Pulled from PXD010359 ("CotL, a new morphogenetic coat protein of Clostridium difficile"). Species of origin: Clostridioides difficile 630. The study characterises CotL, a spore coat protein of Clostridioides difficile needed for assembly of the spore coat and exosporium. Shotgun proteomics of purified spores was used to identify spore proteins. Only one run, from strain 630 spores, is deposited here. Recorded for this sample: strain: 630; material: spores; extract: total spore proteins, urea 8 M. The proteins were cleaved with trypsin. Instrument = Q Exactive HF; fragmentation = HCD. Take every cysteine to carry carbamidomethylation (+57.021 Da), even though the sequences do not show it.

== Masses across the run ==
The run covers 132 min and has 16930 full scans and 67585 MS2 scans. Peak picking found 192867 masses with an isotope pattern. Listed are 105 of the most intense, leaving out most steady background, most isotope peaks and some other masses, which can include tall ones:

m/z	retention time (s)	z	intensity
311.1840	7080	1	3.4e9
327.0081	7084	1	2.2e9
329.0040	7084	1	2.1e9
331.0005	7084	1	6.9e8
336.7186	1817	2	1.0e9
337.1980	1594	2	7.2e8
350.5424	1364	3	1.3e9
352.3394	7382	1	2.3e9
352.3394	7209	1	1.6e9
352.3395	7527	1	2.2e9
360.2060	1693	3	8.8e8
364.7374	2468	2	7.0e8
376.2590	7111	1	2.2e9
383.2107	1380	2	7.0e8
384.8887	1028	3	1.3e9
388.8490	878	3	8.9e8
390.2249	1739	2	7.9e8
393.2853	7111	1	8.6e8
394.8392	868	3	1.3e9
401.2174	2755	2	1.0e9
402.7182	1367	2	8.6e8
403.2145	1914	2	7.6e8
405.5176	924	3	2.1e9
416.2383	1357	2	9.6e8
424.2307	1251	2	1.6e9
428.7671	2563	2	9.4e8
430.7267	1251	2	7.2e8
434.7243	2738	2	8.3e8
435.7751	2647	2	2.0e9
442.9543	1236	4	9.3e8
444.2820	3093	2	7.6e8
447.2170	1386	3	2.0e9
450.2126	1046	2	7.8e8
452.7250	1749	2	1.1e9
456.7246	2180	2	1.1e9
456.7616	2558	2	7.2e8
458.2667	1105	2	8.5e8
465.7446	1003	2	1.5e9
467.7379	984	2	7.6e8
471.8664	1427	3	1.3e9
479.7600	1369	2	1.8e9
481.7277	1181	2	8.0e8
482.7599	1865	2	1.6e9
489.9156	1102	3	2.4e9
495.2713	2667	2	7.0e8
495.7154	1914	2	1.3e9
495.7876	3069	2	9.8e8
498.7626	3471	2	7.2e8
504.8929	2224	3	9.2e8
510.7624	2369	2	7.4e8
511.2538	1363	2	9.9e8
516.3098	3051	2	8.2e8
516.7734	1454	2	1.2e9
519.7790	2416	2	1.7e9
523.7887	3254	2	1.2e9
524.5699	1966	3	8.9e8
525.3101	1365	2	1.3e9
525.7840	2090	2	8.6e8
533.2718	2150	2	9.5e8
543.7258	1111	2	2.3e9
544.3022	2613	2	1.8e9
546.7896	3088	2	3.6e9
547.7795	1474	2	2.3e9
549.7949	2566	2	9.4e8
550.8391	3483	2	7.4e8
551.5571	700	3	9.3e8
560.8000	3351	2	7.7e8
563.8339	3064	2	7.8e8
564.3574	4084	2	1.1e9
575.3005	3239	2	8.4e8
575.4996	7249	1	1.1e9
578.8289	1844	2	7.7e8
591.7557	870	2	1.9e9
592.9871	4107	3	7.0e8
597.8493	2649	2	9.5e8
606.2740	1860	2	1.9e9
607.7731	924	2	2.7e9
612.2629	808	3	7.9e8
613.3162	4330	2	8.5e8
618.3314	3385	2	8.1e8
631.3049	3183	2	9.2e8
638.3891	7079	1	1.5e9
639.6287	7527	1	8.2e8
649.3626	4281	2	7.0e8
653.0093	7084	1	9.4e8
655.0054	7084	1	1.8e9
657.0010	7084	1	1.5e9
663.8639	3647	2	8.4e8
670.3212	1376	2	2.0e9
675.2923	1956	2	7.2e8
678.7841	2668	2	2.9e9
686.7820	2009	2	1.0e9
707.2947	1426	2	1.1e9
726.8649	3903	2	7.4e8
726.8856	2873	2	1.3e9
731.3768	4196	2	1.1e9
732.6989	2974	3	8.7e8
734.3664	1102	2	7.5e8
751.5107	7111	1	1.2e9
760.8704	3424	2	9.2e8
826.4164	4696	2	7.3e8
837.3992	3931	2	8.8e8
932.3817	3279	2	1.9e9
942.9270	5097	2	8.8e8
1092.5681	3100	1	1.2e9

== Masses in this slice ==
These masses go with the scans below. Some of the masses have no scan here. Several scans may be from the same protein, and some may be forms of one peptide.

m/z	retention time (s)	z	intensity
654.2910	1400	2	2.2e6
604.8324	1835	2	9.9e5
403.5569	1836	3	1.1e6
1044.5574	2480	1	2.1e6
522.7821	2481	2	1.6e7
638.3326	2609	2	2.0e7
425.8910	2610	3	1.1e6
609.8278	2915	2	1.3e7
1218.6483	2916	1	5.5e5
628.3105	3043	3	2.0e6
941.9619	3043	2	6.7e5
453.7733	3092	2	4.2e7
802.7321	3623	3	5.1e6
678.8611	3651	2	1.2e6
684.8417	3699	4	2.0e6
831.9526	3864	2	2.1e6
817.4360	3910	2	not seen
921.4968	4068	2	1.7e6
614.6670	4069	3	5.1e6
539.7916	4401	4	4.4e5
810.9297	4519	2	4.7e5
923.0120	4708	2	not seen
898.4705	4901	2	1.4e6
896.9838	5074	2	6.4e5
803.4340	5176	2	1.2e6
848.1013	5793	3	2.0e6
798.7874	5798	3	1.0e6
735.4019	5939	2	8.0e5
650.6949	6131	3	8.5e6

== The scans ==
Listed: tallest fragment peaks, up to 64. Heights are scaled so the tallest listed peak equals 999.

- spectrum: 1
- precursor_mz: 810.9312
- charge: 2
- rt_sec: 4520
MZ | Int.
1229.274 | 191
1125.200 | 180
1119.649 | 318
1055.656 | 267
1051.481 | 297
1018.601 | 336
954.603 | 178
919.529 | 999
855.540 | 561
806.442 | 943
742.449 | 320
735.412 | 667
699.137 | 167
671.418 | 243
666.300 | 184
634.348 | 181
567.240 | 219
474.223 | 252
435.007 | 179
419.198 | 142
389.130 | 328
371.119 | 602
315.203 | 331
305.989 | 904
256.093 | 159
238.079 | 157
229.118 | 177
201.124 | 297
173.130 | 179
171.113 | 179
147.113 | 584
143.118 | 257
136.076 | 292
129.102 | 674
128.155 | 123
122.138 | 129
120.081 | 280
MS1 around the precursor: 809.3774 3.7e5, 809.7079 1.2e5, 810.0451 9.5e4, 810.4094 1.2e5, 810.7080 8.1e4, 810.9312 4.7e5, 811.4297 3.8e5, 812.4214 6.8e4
Peak assignments:
y1 +K 147.113
y7 735.412
y8 +A 806.442
y9 +I 919.529
y10 +V 1018.601
y11 +T 1119.649
b4 389.130
y1-H2O 129.102
y2-NH3 201.124
y8-CH4SO 742.449
y10-CH4SO 954.603
b3-H2O 256.093
b4-H2O 371.119
GI-CO internal 143.118
GI internal 171.113
DI internal 229.118
TGIM(ox) internal 419.198
Possible peptides:
#1 EGSDITVIATGIM(ox)VAK, 0.99

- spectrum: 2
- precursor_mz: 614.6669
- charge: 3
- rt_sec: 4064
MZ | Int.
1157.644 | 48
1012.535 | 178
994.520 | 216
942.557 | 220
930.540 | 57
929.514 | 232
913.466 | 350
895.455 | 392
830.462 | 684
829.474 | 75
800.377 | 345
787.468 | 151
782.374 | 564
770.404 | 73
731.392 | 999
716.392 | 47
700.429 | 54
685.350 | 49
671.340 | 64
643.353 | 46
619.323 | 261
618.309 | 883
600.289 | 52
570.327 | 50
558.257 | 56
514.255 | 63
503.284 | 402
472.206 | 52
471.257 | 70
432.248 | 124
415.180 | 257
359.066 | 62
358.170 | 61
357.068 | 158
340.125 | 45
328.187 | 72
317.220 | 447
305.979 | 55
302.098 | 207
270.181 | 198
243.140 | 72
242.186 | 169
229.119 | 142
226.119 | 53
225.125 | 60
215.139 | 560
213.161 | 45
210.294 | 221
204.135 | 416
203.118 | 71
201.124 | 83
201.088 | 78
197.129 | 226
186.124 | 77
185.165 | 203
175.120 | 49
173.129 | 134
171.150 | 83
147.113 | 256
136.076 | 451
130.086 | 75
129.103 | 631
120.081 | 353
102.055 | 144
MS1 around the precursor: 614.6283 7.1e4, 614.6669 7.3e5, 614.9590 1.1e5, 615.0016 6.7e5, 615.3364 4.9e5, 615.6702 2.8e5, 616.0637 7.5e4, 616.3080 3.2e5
Peak assignments:
y1 +K 147.113
y2 +G 204.135
y3 +L 317.220
y4 +D 432.248
y5 +A 503.284
y6 +D 618.309
y7 +L 731.392
y8 +V 830.462
y11 +DIV 1157.644
b6 685.350
b7 +D 800.377
b8 +I 913.466
b9 +V 1012.535
y1-H2O 129.103
y1-NH3 130.086
y2-H2O 186.124
y5-H2O++ 243.140
y11-H2O++ 570.327
b2-H2O 225.125
b7-H2O 782.374
b8-H2O 895.455
b9-H2O 994.520
a1 102.055
a2 215.139
IV-CO internal 185.165
AE internal 201.088
DI-CO internal 201.124
IV internal 213.161
DI internal 229.119
DAD internal 302.098
DIV internal 328.187
NKD internal 358.170
LDAD internal 415.180
NKDI internal 471.257
Possible peptides:
#1 ELAENKDIVVLDADLGK, 0.99

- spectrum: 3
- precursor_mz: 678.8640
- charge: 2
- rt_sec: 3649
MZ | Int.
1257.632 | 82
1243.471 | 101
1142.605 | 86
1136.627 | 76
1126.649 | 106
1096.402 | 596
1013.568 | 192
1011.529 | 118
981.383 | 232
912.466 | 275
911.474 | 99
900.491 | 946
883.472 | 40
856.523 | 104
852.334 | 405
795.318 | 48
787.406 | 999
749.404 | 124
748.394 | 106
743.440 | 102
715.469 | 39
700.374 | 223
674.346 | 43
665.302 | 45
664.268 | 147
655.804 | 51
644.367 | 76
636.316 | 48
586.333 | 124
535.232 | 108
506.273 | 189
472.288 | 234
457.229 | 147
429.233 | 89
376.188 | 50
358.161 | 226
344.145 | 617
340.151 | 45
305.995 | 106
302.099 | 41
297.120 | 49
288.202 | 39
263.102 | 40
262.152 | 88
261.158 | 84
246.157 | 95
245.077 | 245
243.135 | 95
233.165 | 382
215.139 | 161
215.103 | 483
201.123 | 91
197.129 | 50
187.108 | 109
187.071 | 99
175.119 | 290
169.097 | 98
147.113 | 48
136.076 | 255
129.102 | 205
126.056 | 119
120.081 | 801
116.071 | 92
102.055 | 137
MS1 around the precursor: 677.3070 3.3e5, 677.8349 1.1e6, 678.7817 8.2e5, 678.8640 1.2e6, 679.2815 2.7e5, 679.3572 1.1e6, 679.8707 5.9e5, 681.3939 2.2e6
Peak assignments:
y1 +R 175.119
y2 +S 262.152
y4 +PL 472.288
y5 +N 586.333
y6 +N 700.374
y7 +S 787.406
y8 +L 900.491
y9 +I 1013.568
b2 +VD 215.103
b3 +E 344.145
b4 +I 457.229
y8-NH3 883.472
a2 187.108
a4 429.233
LS internal 201.123
EI-CO internal 215.139
EI internal 243.135
DE internal 245.077
DEI-H2O internal 340.151
DEI internal 358.161
imm(E) 102.055
Possible peptides:
#1 VDEILSNNPLSR, 0.90
Probably mixed in: LFDEGMECEAR/2 at m/z 678.78, with y2 246.157, b2 261.158, b3 376.188, y4 535.232, y5 664.268, y6 795.318, y7 852.334, y8 981.383, y9 1096.402, y10 1243.471

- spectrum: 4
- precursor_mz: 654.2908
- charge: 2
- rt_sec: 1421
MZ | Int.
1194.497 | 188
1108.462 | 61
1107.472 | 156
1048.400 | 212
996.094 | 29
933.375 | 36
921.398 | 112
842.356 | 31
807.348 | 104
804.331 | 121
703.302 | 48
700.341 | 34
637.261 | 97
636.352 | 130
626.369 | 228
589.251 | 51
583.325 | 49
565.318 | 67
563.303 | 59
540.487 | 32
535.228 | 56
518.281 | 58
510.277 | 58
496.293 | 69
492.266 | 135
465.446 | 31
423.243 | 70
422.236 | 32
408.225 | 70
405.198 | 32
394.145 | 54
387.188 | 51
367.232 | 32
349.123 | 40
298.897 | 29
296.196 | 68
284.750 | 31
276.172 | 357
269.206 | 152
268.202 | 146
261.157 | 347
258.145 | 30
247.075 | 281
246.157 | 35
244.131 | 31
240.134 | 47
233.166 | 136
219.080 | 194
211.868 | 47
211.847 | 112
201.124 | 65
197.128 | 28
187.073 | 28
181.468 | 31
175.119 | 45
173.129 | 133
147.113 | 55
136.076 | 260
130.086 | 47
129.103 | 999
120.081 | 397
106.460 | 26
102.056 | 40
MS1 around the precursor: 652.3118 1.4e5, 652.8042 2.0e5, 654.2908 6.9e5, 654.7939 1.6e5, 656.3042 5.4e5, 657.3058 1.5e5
Peak assignments:
y1 +K 147.113
y3 +EE 405.198
y4 +L 518.281
y6 +CE 807.348
y7 +N 921.398
y9 +GE 1107.472
y10 +S 1194.497
b2 +IS 201.124
b3 +G 258.145
b4 +E 387.188
y1-H2O 129.103
y1-NH3 130.086
b3-H2O 240.134
a2 173.129
imm(E) 102.056
Possible peptides:
#1 ISGENCELEEK, 0.99

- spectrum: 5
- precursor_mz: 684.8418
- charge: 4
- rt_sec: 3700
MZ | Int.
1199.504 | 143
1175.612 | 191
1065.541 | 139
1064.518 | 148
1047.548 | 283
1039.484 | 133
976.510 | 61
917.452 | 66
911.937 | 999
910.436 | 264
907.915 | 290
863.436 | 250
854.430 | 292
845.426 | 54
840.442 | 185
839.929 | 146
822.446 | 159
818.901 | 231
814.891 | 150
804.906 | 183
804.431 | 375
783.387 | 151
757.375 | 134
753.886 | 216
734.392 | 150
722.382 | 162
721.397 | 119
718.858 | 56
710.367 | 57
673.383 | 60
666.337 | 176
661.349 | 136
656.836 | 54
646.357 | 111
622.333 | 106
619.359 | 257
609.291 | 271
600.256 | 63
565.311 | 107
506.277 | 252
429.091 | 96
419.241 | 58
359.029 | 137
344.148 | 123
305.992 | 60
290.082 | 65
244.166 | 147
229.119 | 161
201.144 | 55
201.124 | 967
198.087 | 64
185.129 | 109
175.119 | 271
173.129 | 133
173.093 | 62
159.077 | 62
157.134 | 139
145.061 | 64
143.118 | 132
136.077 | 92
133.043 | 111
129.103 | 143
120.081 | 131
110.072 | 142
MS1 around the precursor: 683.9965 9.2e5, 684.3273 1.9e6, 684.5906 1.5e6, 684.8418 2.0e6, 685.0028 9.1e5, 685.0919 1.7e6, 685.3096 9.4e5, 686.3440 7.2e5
Peak assignments:
y1 +R 175.119
y3 +LM 419.241
y4 +S 506.277
y5 +I 619.359
y6 +D 734.392
y7 +E 863.436
y8 +I 976.510
y9 +A 1047.548
y10 +Q 1175.612
y11++ +H 656.836
y14++ +GGS 757.375
y15++ +D 814.891
y17++ +GE 907.915
b2 +IA 185.129
b6 565.311
b7 +G 622.333
b8 +V 721.397
b9 +T 822.446
b26+++ 854.430
y7-H2O 845.426
b9-H2O 804.431
a2 157.134
imm(H) 110.072
Possible peptides:
#1 IAATHAGVTVGEDGGSHQAIEDISLMR selected as M+1, 0.99

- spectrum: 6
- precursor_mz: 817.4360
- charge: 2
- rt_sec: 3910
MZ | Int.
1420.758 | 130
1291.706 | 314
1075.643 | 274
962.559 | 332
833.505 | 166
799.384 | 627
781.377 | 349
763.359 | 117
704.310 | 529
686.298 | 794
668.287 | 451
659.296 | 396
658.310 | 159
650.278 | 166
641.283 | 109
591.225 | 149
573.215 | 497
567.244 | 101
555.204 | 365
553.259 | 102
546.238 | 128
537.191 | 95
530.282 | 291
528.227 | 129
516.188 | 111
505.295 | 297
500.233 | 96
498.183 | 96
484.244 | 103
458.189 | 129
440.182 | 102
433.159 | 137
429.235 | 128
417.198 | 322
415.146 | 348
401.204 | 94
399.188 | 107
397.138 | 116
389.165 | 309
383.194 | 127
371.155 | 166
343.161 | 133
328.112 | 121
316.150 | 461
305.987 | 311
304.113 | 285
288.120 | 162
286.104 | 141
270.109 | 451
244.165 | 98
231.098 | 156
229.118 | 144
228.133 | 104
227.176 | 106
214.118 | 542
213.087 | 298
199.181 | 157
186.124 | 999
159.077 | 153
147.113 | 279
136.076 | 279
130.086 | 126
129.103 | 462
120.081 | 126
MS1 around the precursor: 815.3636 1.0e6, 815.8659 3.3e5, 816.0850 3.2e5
Peak assignments:
y1 +K 147.113
y5 505.295
y8 +SLK 833.505
y9 +E 962.559
y10 +I 1075.643
y12 +SE 1291.706
y13 +E 1420.758
b2 +NV 214.118
b3 +E 343.161
y1-H2O 129.103
y1-NH3 130.086
a2 186.124
VES internal 316.150
Possible peptides:
#1 NVESEIESLKGSITK, 0.95

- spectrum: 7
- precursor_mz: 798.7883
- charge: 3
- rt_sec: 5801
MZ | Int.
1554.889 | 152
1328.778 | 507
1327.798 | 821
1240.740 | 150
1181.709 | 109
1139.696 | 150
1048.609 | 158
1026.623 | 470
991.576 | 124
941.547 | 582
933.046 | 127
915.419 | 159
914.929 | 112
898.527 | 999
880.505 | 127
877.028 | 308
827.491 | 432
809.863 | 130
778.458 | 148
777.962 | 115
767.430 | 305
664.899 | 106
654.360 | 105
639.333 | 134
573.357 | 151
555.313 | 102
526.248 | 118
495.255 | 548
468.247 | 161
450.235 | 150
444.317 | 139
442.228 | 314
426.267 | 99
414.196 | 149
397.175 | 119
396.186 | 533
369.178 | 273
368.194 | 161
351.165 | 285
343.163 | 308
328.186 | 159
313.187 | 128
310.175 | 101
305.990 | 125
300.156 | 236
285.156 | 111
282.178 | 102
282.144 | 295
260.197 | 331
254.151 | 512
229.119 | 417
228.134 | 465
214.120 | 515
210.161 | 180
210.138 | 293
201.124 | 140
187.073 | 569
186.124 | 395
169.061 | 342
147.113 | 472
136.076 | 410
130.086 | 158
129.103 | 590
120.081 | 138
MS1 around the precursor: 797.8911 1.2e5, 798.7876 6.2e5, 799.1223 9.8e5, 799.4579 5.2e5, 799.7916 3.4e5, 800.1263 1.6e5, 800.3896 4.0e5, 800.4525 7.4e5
Peak assignments:
y1 +K 147.113
y2 +I 260.197
y4 +AL 444.317
y5 +E 573.357
y8 +PLD 898.527
y9 +K 1026.623
y10 +I 1139.696
y11 +T 1240.740
y12 +S 1327.798
y14 +NI 1554.889
y14++ 777.962
y15++ +V 827.491
y16++ +V 877.028
y17++ +E 941.547
b2 +EG 187.073
b3 +I 300.156
b4 +N 414.196
y1-H2O 129.103
y1-NH3 130.086
y8-H2O 880.505
y17-NH3++ 933.046
b2-H2O 169.061
b3-H2O 282.144
b4-H2O 396.186
b4-NH3 397.175
b5-H2O 495.255
NV-CO internal 186.124
IS internal 201.124
NV internal 214.120
IN internal 228.134
VE internal 229.119
GIN internal 285.156
VEV-H2O internal 310.175
VVN internal 313.187
VEV internal 328.186
NVE internal 343.163
NVEV internal 442.228
PLDEA internal 526.248
PLDEAL internal 639.333
y14++ isotope 778.458
Possible peptides:
#1 EGINVEVVNISTIKPLDEALIK, 0.99

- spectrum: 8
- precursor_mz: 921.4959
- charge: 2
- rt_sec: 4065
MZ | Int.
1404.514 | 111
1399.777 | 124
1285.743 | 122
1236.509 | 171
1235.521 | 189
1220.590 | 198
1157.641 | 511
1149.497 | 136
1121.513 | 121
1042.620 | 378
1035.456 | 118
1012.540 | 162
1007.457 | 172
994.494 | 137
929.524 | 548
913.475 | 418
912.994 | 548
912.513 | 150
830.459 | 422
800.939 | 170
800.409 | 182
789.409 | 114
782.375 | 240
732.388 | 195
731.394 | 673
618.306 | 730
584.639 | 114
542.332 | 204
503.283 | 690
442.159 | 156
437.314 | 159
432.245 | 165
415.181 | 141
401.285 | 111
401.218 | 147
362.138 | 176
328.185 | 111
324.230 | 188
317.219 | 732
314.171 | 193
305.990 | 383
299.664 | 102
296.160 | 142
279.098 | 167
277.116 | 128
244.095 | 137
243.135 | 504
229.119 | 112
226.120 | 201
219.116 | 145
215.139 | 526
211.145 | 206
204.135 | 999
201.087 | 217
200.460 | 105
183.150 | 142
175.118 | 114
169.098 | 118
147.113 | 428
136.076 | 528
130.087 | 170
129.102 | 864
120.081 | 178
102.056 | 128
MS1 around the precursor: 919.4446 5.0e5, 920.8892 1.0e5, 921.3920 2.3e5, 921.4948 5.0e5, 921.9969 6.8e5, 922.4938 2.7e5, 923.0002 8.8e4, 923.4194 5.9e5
Same neutral mass as scan 2, at another charge and at about the same time. Recurring here: scan 2's y2, y3, y4, y5, y6, y7, y8 and y11.
Peak assignments:
y1 +K 147.113
y2 +G 204.135
y3 +L 317.219
y4 +D 432.245
y5 +A 503.283
y6 +D 618.306
y7 +L 731.394
y8 +V 830.459
y9 +V 929.524
y10 +I 1042.620
y11 +D 1157.641
y12 +K 1285.743
y13 +N 1399.777
b2 +EL 243.135
b3 +A 314.171
b8 913.475
b9 +V 1012.540
y1-H2O 129.102
y1-NH3 130.087
y9-NH3 912.513
b3-H2O 296.160
b7-H2O 782.375
a1 102.056
a2 215.139
precursor-NH3++ 912.994
AE internal 201.087
DI internal 229.119
EN internal 244.095
DIV internal 328.185
LDAD internal 415.181
Possible peptides:
#1 ELAENKDIVVLDADLGK, 0.99

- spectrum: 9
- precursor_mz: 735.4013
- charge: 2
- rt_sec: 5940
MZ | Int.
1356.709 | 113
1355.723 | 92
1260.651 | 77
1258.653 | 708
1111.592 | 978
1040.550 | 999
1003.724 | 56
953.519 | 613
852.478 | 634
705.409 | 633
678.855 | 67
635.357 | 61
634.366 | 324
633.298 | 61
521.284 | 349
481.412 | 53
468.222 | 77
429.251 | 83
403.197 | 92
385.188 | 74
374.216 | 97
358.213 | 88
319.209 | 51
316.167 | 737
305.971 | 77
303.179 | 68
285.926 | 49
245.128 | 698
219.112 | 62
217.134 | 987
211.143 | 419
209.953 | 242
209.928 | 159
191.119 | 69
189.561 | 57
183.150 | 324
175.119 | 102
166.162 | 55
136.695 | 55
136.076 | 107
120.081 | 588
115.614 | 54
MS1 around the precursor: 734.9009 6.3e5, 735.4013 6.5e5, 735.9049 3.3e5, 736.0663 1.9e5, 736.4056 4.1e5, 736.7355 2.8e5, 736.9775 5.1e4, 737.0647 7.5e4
Peak assignments:
y1 +R 175.119
y3 +AG 303.179
y4 +A 374.216
y5 +F 521.284
y6 +I 634.366
y7 +A 705.409
y8 +F 852.478
y9 +T 953.519
y10 +S 1040.550
y11 +A 1111.592
y12 +F 1258.653
y13 +P 1355.723
b2 +IP 211.143
b3 +F 358.213
b4 +A 429.251
a2 183.150
FA-CO internal 191.119
PF-CO internal 217.134
FA internal 219.112
PF internal 245.128
PFA internal 316.167
PFAS internal 403.197
imm(F) 120.081
Possible peptides:
#1 IPFASTFAIFAAGR selected as M+1, 0.99

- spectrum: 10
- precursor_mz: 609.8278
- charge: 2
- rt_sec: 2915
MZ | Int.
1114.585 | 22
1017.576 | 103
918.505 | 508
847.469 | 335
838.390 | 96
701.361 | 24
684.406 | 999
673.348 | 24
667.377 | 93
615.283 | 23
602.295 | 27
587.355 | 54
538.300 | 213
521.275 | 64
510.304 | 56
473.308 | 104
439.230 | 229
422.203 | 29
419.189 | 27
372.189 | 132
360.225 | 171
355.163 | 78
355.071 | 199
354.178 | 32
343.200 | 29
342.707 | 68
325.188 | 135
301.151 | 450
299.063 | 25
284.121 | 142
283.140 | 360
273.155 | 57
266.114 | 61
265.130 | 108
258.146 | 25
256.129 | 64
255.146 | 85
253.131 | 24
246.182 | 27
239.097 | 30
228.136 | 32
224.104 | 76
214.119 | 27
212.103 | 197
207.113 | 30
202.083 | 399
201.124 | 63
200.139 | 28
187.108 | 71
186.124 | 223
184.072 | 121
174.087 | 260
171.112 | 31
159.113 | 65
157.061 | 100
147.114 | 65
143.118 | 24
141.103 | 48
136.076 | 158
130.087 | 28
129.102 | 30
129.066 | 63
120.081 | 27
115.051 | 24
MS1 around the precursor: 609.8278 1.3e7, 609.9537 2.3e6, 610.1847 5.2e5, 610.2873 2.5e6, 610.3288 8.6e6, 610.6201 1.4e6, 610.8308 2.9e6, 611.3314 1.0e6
Peak assignments:
y1 +K 147.114
y2 +V 246.182
y3 +N 360.225
y4 +L 473.308
y5 +N 587.355
y6 +P 684.406
y6++ 342.707
y7 +Y 847.469
y8 +A 918.505
y9 +V 1017.576
b2 +NS 202.083
b3 +V 301.151
b4 +A 372.189
y1-H2O 129.102
y1-NH3 130.087
y3-NH3 343.200
y6-NH3 667.377
b2-H2O 184.072
b3-H2O 283.140
b3-NH3 284.121
b4-H2O 354.178
b4-NH3 355.163
b6-NH3 615.283
a2 174.087
a3 273.155
VA-CO internal 143.118
SV-CO internal 159.113
VA internal 171.112
NV-CO internal 186.124
SV internal 187.108
NL-CO internal 200.139
PN internal 212.103
NV internal 214.119
NL internal 228.136
SVA internal 258.146
PNL internal 325.188
PNLN internal 439.230
PNLNV internal 538.300
imm(Y) 136.076
Possible peptides:
#1 NSVAYPNLNVK, 0.99

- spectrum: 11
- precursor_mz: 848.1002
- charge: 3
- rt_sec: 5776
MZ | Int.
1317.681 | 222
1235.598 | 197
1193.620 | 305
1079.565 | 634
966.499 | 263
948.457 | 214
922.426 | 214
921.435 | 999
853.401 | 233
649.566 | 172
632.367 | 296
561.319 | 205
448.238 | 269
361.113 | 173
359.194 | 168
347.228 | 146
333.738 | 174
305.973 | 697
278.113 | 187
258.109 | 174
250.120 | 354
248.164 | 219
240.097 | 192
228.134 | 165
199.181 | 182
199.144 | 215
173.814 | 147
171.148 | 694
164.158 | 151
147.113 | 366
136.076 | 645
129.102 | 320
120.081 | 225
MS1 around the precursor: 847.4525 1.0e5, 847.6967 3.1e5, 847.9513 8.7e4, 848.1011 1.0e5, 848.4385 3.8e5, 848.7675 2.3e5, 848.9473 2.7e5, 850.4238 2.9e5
Peak assignments:
y1 +K 147.113
y2 +T 248.164
y4 +AE 448.238
y5 +L 561.319
y6 +A 632.367
y8 +CE 921.435
y12 1235.598
b2 +VV 199.144
b8 853.401
b9 +I 966.499
b10 +I 1079.565
b12 +GG 1193.620
y1-H2O 129.102
y3-H2O 359.194
a2 171.148
IGG internal 228.134
Possible peptides:
#1 VVTAEEHSIIGGLGSAVCEALAETK selected as M+1, 0.99

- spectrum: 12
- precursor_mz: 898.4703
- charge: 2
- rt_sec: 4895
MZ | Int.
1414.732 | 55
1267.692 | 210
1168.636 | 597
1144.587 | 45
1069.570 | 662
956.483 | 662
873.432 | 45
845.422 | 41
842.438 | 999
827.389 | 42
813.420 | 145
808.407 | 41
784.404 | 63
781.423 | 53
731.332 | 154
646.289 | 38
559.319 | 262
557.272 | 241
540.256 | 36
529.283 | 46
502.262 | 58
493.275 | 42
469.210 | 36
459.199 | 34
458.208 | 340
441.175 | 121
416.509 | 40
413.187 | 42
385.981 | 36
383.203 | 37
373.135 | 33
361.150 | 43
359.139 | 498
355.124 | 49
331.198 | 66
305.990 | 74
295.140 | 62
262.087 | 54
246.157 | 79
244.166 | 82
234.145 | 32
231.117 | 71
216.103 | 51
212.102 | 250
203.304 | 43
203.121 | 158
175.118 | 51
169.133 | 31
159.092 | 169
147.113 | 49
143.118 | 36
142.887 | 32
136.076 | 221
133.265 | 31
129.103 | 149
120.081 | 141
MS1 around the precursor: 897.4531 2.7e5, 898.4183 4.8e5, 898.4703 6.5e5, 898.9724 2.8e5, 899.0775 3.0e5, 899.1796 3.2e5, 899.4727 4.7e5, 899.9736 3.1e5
Peak assignments:
y1 +R 175.118
y2 +A 246.157
y5 +ALE 559.319
y8 +PAD 842.438
y9 +N 956.483
y10 +L 1069.570
y11 +V 1168.636
y12 +V 1267.692
y13 +M(ox) 1414.732
y15++ +PN 813.420
y15-CH4SO++ 781.423
a2 143.118
PN internal 212.102
NM(ox) internal 262.087
PNM(ox) internal 359.139
PNM(ox)V internal 458.208
PNM(ox)VV internal 557.272
Possible peptides:
#1 GIPNM(ox)VVLNPADALEAR, 0.99

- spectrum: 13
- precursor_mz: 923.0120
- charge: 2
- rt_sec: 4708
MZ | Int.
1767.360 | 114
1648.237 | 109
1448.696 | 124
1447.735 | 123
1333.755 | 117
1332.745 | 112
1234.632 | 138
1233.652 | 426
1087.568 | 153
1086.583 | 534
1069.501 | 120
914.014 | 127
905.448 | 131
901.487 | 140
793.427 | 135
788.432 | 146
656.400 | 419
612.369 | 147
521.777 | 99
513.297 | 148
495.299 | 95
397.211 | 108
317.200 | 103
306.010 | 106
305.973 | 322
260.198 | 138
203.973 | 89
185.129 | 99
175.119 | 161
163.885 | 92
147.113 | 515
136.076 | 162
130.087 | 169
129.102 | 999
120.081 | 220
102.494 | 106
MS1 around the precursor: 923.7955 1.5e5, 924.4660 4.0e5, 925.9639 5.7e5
Peak assignments:
y1 +K 147.113
y2 +L 260.198
y6 656.400
y9 +SGT 901.487
y11 +GQ 1086.583
y12 +F 1233.652
y14 +DV 1447.735
y15++ +K 788.432
b5 513.297
b6 +V 612.369
b16++ 793.427
y1-H2O 129.102
y1-NH3 130.087
b5-H2O 495.299
precursor-H2O++ 914.014
PADL internal 397.211
imm(F) 120.081
Possible peptides:
#1 IGVKDVFGQSGTPADLLK, 0.99

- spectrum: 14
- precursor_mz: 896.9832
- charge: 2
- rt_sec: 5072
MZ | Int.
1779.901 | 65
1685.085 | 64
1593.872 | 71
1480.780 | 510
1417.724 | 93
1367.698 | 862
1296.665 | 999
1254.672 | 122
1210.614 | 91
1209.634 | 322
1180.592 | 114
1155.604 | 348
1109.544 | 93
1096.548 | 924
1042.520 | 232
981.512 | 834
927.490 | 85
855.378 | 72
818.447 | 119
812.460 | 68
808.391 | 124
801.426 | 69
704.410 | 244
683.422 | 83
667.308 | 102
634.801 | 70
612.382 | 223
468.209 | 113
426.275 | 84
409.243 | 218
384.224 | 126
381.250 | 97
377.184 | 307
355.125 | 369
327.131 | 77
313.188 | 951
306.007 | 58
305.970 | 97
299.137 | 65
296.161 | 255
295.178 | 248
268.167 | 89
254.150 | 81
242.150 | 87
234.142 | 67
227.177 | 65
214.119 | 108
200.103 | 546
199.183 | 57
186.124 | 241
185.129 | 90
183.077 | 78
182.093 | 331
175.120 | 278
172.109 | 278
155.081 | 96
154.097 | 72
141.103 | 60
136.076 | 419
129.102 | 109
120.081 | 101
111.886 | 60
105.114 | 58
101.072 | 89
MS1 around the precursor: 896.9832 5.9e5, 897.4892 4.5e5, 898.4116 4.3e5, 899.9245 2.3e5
Peak assignments:
y1 +R 175.120
y6 704.410
y7 +N 818.447
y8 +Y 981.512
y9 +D 1096.548
y10 +I 1209.634
y11 +S 1296.665
y12 +A 1367.698
y13 +L 1480.780
y14 +I 1593.872
b2 +QA 200.103
b3 +I 313.188
b4 +L 426.275
b8 812.460
y7-NH3 801.426
b2-H2O 182.093
b2-NH3 183.077
b3-H2O 295.178
b3-NH3 296.161
b4-NH3 409.243
a1 101.072
a2 172.109
GP internal 155.081
AI internal 185.129
IL-CO internal 199.183
IL internal 227.177
GPV internal 254.150
imm(Y) 136.076
Possible peptides:
#1 QAILASIDYNGPVYIR, 0.99

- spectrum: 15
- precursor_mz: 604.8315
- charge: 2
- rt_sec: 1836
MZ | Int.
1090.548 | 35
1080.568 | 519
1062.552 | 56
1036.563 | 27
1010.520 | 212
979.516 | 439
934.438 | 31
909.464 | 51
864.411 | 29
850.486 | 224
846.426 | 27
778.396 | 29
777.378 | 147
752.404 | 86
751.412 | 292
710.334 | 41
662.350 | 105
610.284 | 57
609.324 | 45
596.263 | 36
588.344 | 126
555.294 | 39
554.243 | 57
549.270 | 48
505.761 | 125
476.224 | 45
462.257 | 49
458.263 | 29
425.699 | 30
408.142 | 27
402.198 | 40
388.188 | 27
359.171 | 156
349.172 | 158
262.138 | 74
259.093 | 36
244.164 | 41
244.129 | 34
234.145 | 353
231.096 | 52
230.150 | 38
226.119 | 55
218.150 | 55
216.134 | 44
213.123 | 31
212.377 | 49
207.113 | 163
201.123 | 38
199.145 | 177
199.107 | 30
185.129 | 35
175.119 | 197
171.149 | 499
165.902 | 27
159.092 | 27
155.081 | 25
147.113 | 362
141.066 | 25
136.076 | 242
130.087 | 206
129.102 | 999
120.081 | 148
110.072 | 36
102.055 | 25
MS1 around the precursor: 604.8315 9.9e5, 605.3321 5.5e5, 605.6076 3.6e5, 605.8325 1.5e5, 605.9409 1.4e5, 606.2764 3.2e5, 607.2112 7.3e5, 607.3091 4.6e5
Peak assignments:
y1 +R 175.119
y5 588.344
y6 +Y 751.412
y7 +V 850.486
y8 +E 979.516
y9 +T 1080.568
b2 +KT 230.150
b4 +EV 458.263
y9-H2O 1062.552
b2-NH3 213.123
imm(E) 102.055
imm(Y) 136.076
Possible peptides:
#1 KTEVYNSIVR, 0.90

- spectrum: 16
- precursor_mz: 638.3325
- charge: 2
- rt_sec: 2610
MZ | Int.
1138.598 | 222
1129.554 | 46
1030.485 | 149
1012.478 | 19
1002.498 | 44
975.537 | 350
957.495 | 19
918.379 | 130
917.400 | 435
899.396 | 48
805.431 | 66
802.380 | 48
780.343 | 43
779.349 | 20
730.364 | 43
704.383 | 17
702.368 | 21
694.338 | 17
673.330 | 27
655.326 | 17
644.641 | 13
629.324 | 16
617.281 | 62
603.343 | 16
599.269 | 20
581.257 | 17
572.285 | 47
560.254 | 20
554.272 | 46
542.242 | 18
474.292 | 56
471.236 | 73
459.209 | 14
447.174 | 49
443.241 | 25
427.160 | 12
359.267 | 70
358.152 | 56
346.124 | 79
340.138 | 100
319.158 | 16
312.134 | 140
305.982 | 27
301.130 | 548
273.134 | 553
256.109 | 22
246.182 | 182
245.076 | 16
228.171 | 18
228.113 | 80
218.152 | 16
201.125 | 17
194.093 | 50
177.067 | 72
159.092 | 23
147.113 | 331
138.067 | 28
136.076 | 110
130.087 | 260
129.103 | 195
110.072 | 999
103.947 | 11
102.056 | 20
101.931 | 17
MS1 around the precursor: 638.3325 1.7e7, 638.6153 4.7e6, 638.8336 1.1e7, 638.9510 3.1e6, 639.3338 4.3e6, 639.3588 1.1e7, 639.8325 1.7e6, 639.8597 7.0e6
Peak assignments:
y1 +K 147.113
y2 +V 246.182
y3 +I 359.267
y4 +D 474.292
y6 +TE 704.383
y7 +T 805.431
y9 +GL 975.537
y10 +Y 1138.598
b2 +HY 301.130
b3 +G 358.152
b4 +L 471.236
b5 +T 572.285
b6 +T 673.330
b7 +E 802.380
b8 +D 917.400
b8++ 459.209
b9 +I 1030.485
b10 +V 1129.554
y1-H2O 129.103
y1-NH3 130.087
y2-H2O 228.171
b3-H2O 340.138
b5-H2O 554.272
b6-H2O 655.326
b8-H2O 899.396
b9-H2O 1012.478
a2 273.134
a4 443.241
precursor-H2O++ 629.324
ED internal 245.076
TED internal 346.124
TTED internal 447.174
imm(E) 102.056
imm(H) 110.072
imm(Y) 136.076
Possible peptides:
#1 HYGLTTEDIVK, 0.99

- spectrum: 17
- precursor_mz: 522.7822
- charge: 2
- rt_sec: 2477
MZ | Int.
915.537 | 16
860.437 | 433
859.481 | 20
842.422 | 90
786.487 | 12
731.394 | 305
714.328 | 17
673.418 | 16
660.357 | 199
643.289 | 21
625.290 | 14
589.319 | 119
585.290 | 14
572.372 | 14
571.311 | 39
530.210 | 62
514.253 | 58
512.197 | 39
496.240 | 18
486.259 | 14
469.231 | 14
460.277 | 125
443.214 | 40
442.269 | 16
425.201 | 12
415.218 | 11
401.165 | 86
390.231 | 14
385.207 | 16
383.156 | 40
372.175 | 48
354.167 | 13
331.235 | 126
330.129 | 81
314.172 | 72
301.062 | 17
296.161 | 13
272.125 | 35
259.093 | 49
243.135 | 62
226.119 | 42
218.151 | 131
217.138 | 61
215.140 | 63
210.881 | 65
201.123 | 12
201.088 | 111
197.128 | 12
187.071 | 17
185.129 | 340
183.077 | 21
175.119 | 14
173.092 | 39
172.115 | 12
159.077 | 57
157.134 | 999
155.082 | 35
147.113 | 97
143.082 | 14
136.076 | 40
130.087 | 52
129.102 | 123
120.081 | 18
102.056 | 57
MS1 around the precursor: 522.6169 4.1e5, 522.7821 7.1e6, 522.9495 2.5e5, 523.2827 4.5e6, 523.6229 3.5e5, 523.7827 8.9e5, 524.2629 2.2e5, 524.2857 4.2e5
Peak assignments:
y1 +K 147.113
y2 +A 218.151
y3 +L 331.235
y4 +E 460.277
y5 +E 589.319
y6 +A 660.357
y7 +A 731.394
y8 +E 860.437
b2 +AL 185.129
b3 +E 314.172
b4 +A 385.207
b6 +AE 585.290
b7 +E 714.328
y1-H2O 129.102
y1-NH3 130.087
y2-NH3 201.123
y4-H2O 442.269
y5-H2O 571.311
y8-H2O 842.422
b3-H2O 296.161
a2 157.134
AA internal 143.082
EA-CO internal 173.092
EA-H2O internal 183.077
EA internal 201.088
LE-CO internal 215.140
LE internal 243.135
EE internal 259.093
EAA internal 272.125
AEE internal 330.129
EEL-H2O internal 354.167
EEL internal 372.175
EAAE internal 401.165
AEEL internal 443.214
imm(E) 102.056
Possible peptides:
#1 ALEAAEELAK, 0.99

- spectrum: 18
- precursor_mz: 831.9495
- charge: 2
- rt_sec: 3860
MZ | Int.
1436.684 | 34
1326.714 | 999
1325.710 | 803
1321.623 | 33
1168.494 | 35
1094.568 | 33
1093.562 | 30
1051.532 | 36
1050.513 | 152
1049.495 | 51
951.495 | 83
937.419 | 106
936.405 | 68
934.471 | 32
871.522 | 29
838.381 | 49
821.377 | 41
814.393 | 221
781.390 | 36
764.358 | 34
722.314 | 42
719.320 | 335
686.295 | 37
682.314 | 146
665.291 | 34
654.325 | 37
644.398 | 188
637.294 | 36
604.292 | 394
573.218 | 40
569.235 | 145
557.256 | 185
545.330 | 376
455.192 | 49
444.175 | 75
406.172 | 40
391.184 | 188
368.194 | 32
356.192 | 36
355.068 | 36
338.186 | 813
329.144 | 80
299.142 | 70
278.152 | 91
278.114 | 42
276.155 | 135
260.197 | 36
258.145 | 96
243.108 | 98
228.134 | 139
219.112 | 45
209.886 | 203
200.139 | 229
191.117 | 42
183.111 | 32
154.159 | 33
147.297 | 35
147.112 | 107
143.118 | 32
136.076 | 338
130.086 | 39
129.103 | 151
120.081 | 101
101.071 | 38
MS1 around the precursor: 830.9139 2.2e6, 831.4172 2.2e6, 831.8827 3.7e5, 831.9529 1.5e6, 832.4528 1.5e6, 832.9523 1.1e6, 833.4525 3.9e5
Peak assignments: no ion series assigned
Possible peptides: no confident match

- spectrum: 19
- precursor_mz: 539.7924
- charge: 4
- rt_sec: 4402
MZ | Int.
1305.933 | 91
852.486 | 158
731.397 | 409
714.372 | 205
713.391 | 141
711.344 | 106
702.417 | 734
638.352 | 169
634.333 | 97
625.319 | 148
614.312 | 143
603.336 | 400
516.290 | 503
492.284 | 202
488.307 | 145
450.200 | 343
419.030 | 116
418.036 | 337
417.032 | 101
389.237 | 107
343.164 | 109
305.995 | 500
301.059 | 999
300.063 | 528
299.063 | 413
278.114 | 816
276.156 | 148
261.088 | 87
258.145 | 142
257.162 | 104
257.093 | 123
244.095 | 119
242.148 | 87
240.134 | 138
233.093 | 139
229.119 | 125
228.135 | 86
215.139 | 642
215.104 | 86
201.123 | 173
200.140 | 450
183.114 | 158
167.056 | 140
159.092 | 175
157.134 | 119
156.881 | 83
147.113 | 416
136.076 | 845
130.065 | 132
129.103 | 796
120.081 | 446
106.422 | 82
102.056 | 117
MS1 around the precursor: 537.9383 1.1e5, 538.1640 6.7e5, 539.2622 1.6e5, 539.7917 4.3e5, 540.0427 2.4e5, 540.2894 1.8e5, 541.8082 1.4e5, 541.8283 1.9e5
Peak assignments:
y1 +K 147.113
y2 +E 276.156
y3 +I 389.237
y4 +V 488.307
y5 +D 603.336
y6 +Q 731.397
b2 +KQ 257.162
b5 +EDI 614.312
b12++ 713.391
y1-H2O 129.103
y2-H2O 258.145
y6-NH3 714.372
b2-NH3 240.134
b2-H2O++ 120.081
b6-NH3 711.344
DIN internal 343.164
imm(E) 102.056
Possible peptides:
#1 KQEDINKEVEVLQDVIEK, 0.90

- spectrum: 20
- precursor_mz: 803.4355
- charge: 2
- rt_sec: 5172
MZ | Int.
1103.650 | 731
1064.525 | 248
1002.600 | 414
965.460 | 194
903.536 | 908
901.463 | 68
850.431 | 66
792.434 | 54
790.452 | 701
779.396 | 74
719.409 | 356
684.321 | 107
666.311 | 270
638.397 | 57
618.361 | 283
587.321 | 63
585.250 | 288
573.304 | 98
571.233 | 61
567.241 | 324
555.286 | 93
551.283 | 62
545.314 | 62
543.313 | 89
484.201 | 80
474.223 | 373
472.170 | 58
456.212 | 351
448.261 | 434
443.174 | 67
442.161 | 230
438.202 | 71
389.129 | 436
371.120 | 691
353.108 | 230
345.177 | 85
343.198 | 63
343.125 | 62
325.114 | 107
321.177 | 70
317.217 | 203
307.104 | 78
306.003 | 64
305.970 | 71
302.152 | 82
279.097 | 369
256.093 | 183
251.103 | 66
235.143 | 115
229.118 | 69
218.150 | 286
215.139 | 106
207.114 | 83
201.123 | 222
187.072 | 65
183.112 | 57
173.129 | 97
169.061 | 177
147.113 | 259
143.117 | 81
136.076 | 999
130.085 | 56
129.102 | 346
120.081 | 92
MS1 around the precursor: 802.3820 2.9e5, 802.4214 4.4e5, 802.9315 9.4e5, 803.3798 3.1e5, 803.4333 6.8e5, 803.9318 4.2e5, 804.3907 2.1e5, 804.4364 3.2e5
Peak assignments:
y1 +K 147.113
y2 +A 218.150
y3 +V 317.217
y4 +M 448.261
y6 +GI 618.361
y7 +T 719.409
y8 +A 790.452
y9 +I 903.536
y10 +V 1002.600
y11 +T 1103.650
b2 +EG 187.072
b4 +SD 389.129
y1-H2O 129.102
y1-NH3 130.085
y2-NH3 201.123
y11-H2O++ 543.313
b2-H2O 169.061
b3-H2O 256.093
b4-H2O 371.120
b5-H2O 484.201
b6-H2O 585.250
b7-H2O 684.321
IT internal 215.139
DI internal 229.118
GIM internal 302.152
IATG internal 343.198
Possible peptides:
#1 EGSDITVIATGIMVAK selected as M+1, 0.99

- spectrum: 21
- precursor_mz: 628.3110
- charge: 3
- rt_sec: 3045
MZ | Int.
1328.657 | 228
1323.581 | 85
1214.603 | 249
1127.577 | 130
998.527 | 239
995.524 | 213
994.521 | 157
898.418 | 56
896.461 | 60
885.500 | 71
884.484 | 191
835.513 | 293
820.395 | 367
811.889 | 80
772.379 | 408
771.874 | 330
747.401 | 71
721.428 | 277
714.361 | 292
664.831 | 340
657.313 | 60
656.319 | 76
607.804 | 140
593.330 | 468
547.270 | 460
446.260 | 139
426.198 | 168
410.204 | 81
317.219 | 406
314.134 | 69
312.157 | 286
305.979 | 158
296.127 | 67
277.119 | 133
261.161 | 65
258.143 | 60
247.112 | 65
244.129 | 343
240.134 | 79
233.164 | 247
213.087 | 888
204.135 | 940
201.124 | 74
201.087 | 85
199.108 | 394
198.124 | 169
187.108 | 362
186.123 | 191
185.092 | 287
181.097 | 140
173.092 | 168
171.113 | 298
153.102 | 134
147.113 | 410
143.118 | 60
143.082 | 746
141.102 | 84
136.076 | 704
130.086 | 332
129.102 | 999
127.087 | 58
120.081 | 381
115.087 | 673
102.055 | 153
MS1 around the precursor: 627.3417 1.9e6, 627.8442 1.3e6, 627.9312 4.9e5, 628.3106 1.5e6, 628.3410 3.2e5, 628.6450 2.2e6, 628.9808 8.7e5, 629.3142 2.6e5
Peak assignments:
y1 +K 147.113
y2 +G 204.135
y3 +I 317.219
y4 +E 446.260
y5 +F 593.330
y6 +K 721.428
y7 +Y 884.484
y8 +N 998.527
y9 +E 1127.577
y10 +S 1214.603
y10++ 607.804
y11 +N 1328.657
y11++ 664.831
y12++ +V 714.361
y13++ +D 771.874
y14++ +P 820.395
y14+++ 547.270
b2 +AA 143.082
b3 +T 244.129
y1-H2O 129.102
y1-NH3 130.086
y2-H2O 186.123
y2-NH3 187.108
y11-NH3++ 656.319
y14-NH3++ 811.889
a2 115.087
IG-CO internal 143.118
IG internal 171.113
AT internal 173.092
TP-H2O internal 181.097
PD-CO internal 185.092
TP internal 199.108
PD internal 213.087
FE internal 277.119
PDV internal 312.157
TPD internal 314.134
PDVN internal 426.198
imm(E) 102.055
imm(F) 120.081
imm(Y) 136.076
y13++ isotope 772.379
Possible peptides:
#1 AATPDVNSENYKFEIGK, 0.99

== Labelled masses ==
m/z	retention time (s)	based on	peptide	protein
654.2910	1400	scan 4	ISGENCELEEK	smc
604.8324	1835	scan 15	KTEVYNSIVR	smc
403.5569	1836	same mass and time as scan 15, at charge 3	KTEVYNSIVR	smc
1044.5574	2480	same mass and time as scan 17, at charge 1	ALEAAEELAK	tkt'
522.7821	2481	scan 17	ALEAAEELAK	tkt'
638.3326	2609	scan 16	HYGLTTEDIVK	tkt'
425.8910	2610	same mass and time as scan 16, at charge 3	HYGLTTEDIVK	tkt'
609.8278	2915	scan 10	NSVAYPNLNVK	tkt'
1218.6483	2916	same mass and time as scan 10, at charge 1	NSVAYPNLNVK	tkt'
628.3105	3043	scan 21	AATPDVNSENYKFEIGK	tkt'
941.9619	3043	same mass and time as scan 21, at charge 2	AATPDVNSENYKFEIGK	tkt'
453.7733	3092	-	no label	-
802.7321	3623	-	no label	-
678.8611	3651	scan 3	VDEILSNNPLSR	smc
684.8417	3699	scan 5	IAATHAGVTVGEDGGSHQAIEDISLMR selected as M+1	tkt'
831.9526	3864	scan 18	no label	-
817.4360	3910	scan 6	NVESEIESLKGSITK	smc
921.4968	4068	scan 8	ELAENKDIVVLDADLGK	tkt'
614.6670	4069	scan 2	ELAENKDIVVLDADLGK	tkt'
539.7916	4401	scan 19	KQEDINKEVEVLQDVIEK	smc
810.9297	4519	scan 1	EGSDITVIATGIM(ox)VAK	tkt'
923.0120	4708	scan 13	IGVKDVFGQSGTPADLLK	tkt'
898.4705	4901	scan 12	GIPNM(ox)VVLNPADALEAR	tkt'
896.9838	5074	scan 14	QAILASIDYNGPVYIR	tkt'
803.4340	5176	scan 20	EGSDITVIATGIMVAK selected as M+1	tkt'
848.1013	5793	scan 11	VVTAEEHSIIGGLGSAVCEALAETK selected as M+1	tkt'
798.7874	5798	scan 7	EGINVEVVNISTIKPLDEALIK	tkt'
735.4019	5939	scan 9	IPFASTFAIFAAGR selected as M+1	tkt'
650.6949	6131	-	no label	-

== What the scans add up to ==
- Scans 1, 2, 5, 7, 8, 9, 10, 11, 12, 13, 14, 16, 17, 20 and 21: 13 peptides of Transketolase, central and C-terminal (Sedoheptulose-7-phosphate:D-glyceraldehyde-3-phosphate glycolaldehydetransferase) (tkt', Q185J5). These scans cover residues 15-31, 69-82, 89-159, 163-179, 185-232, 241-265 and 272-300 of its 306 residues.
- Scans 3, 4, 6, 15 and 19: 5 peptides of Chromosome partition protein Smc (smc, Q18BB2). These scans cover residues 146-157, 268-285, 735-749, 820-829 and 834-844 of its 1184 residues.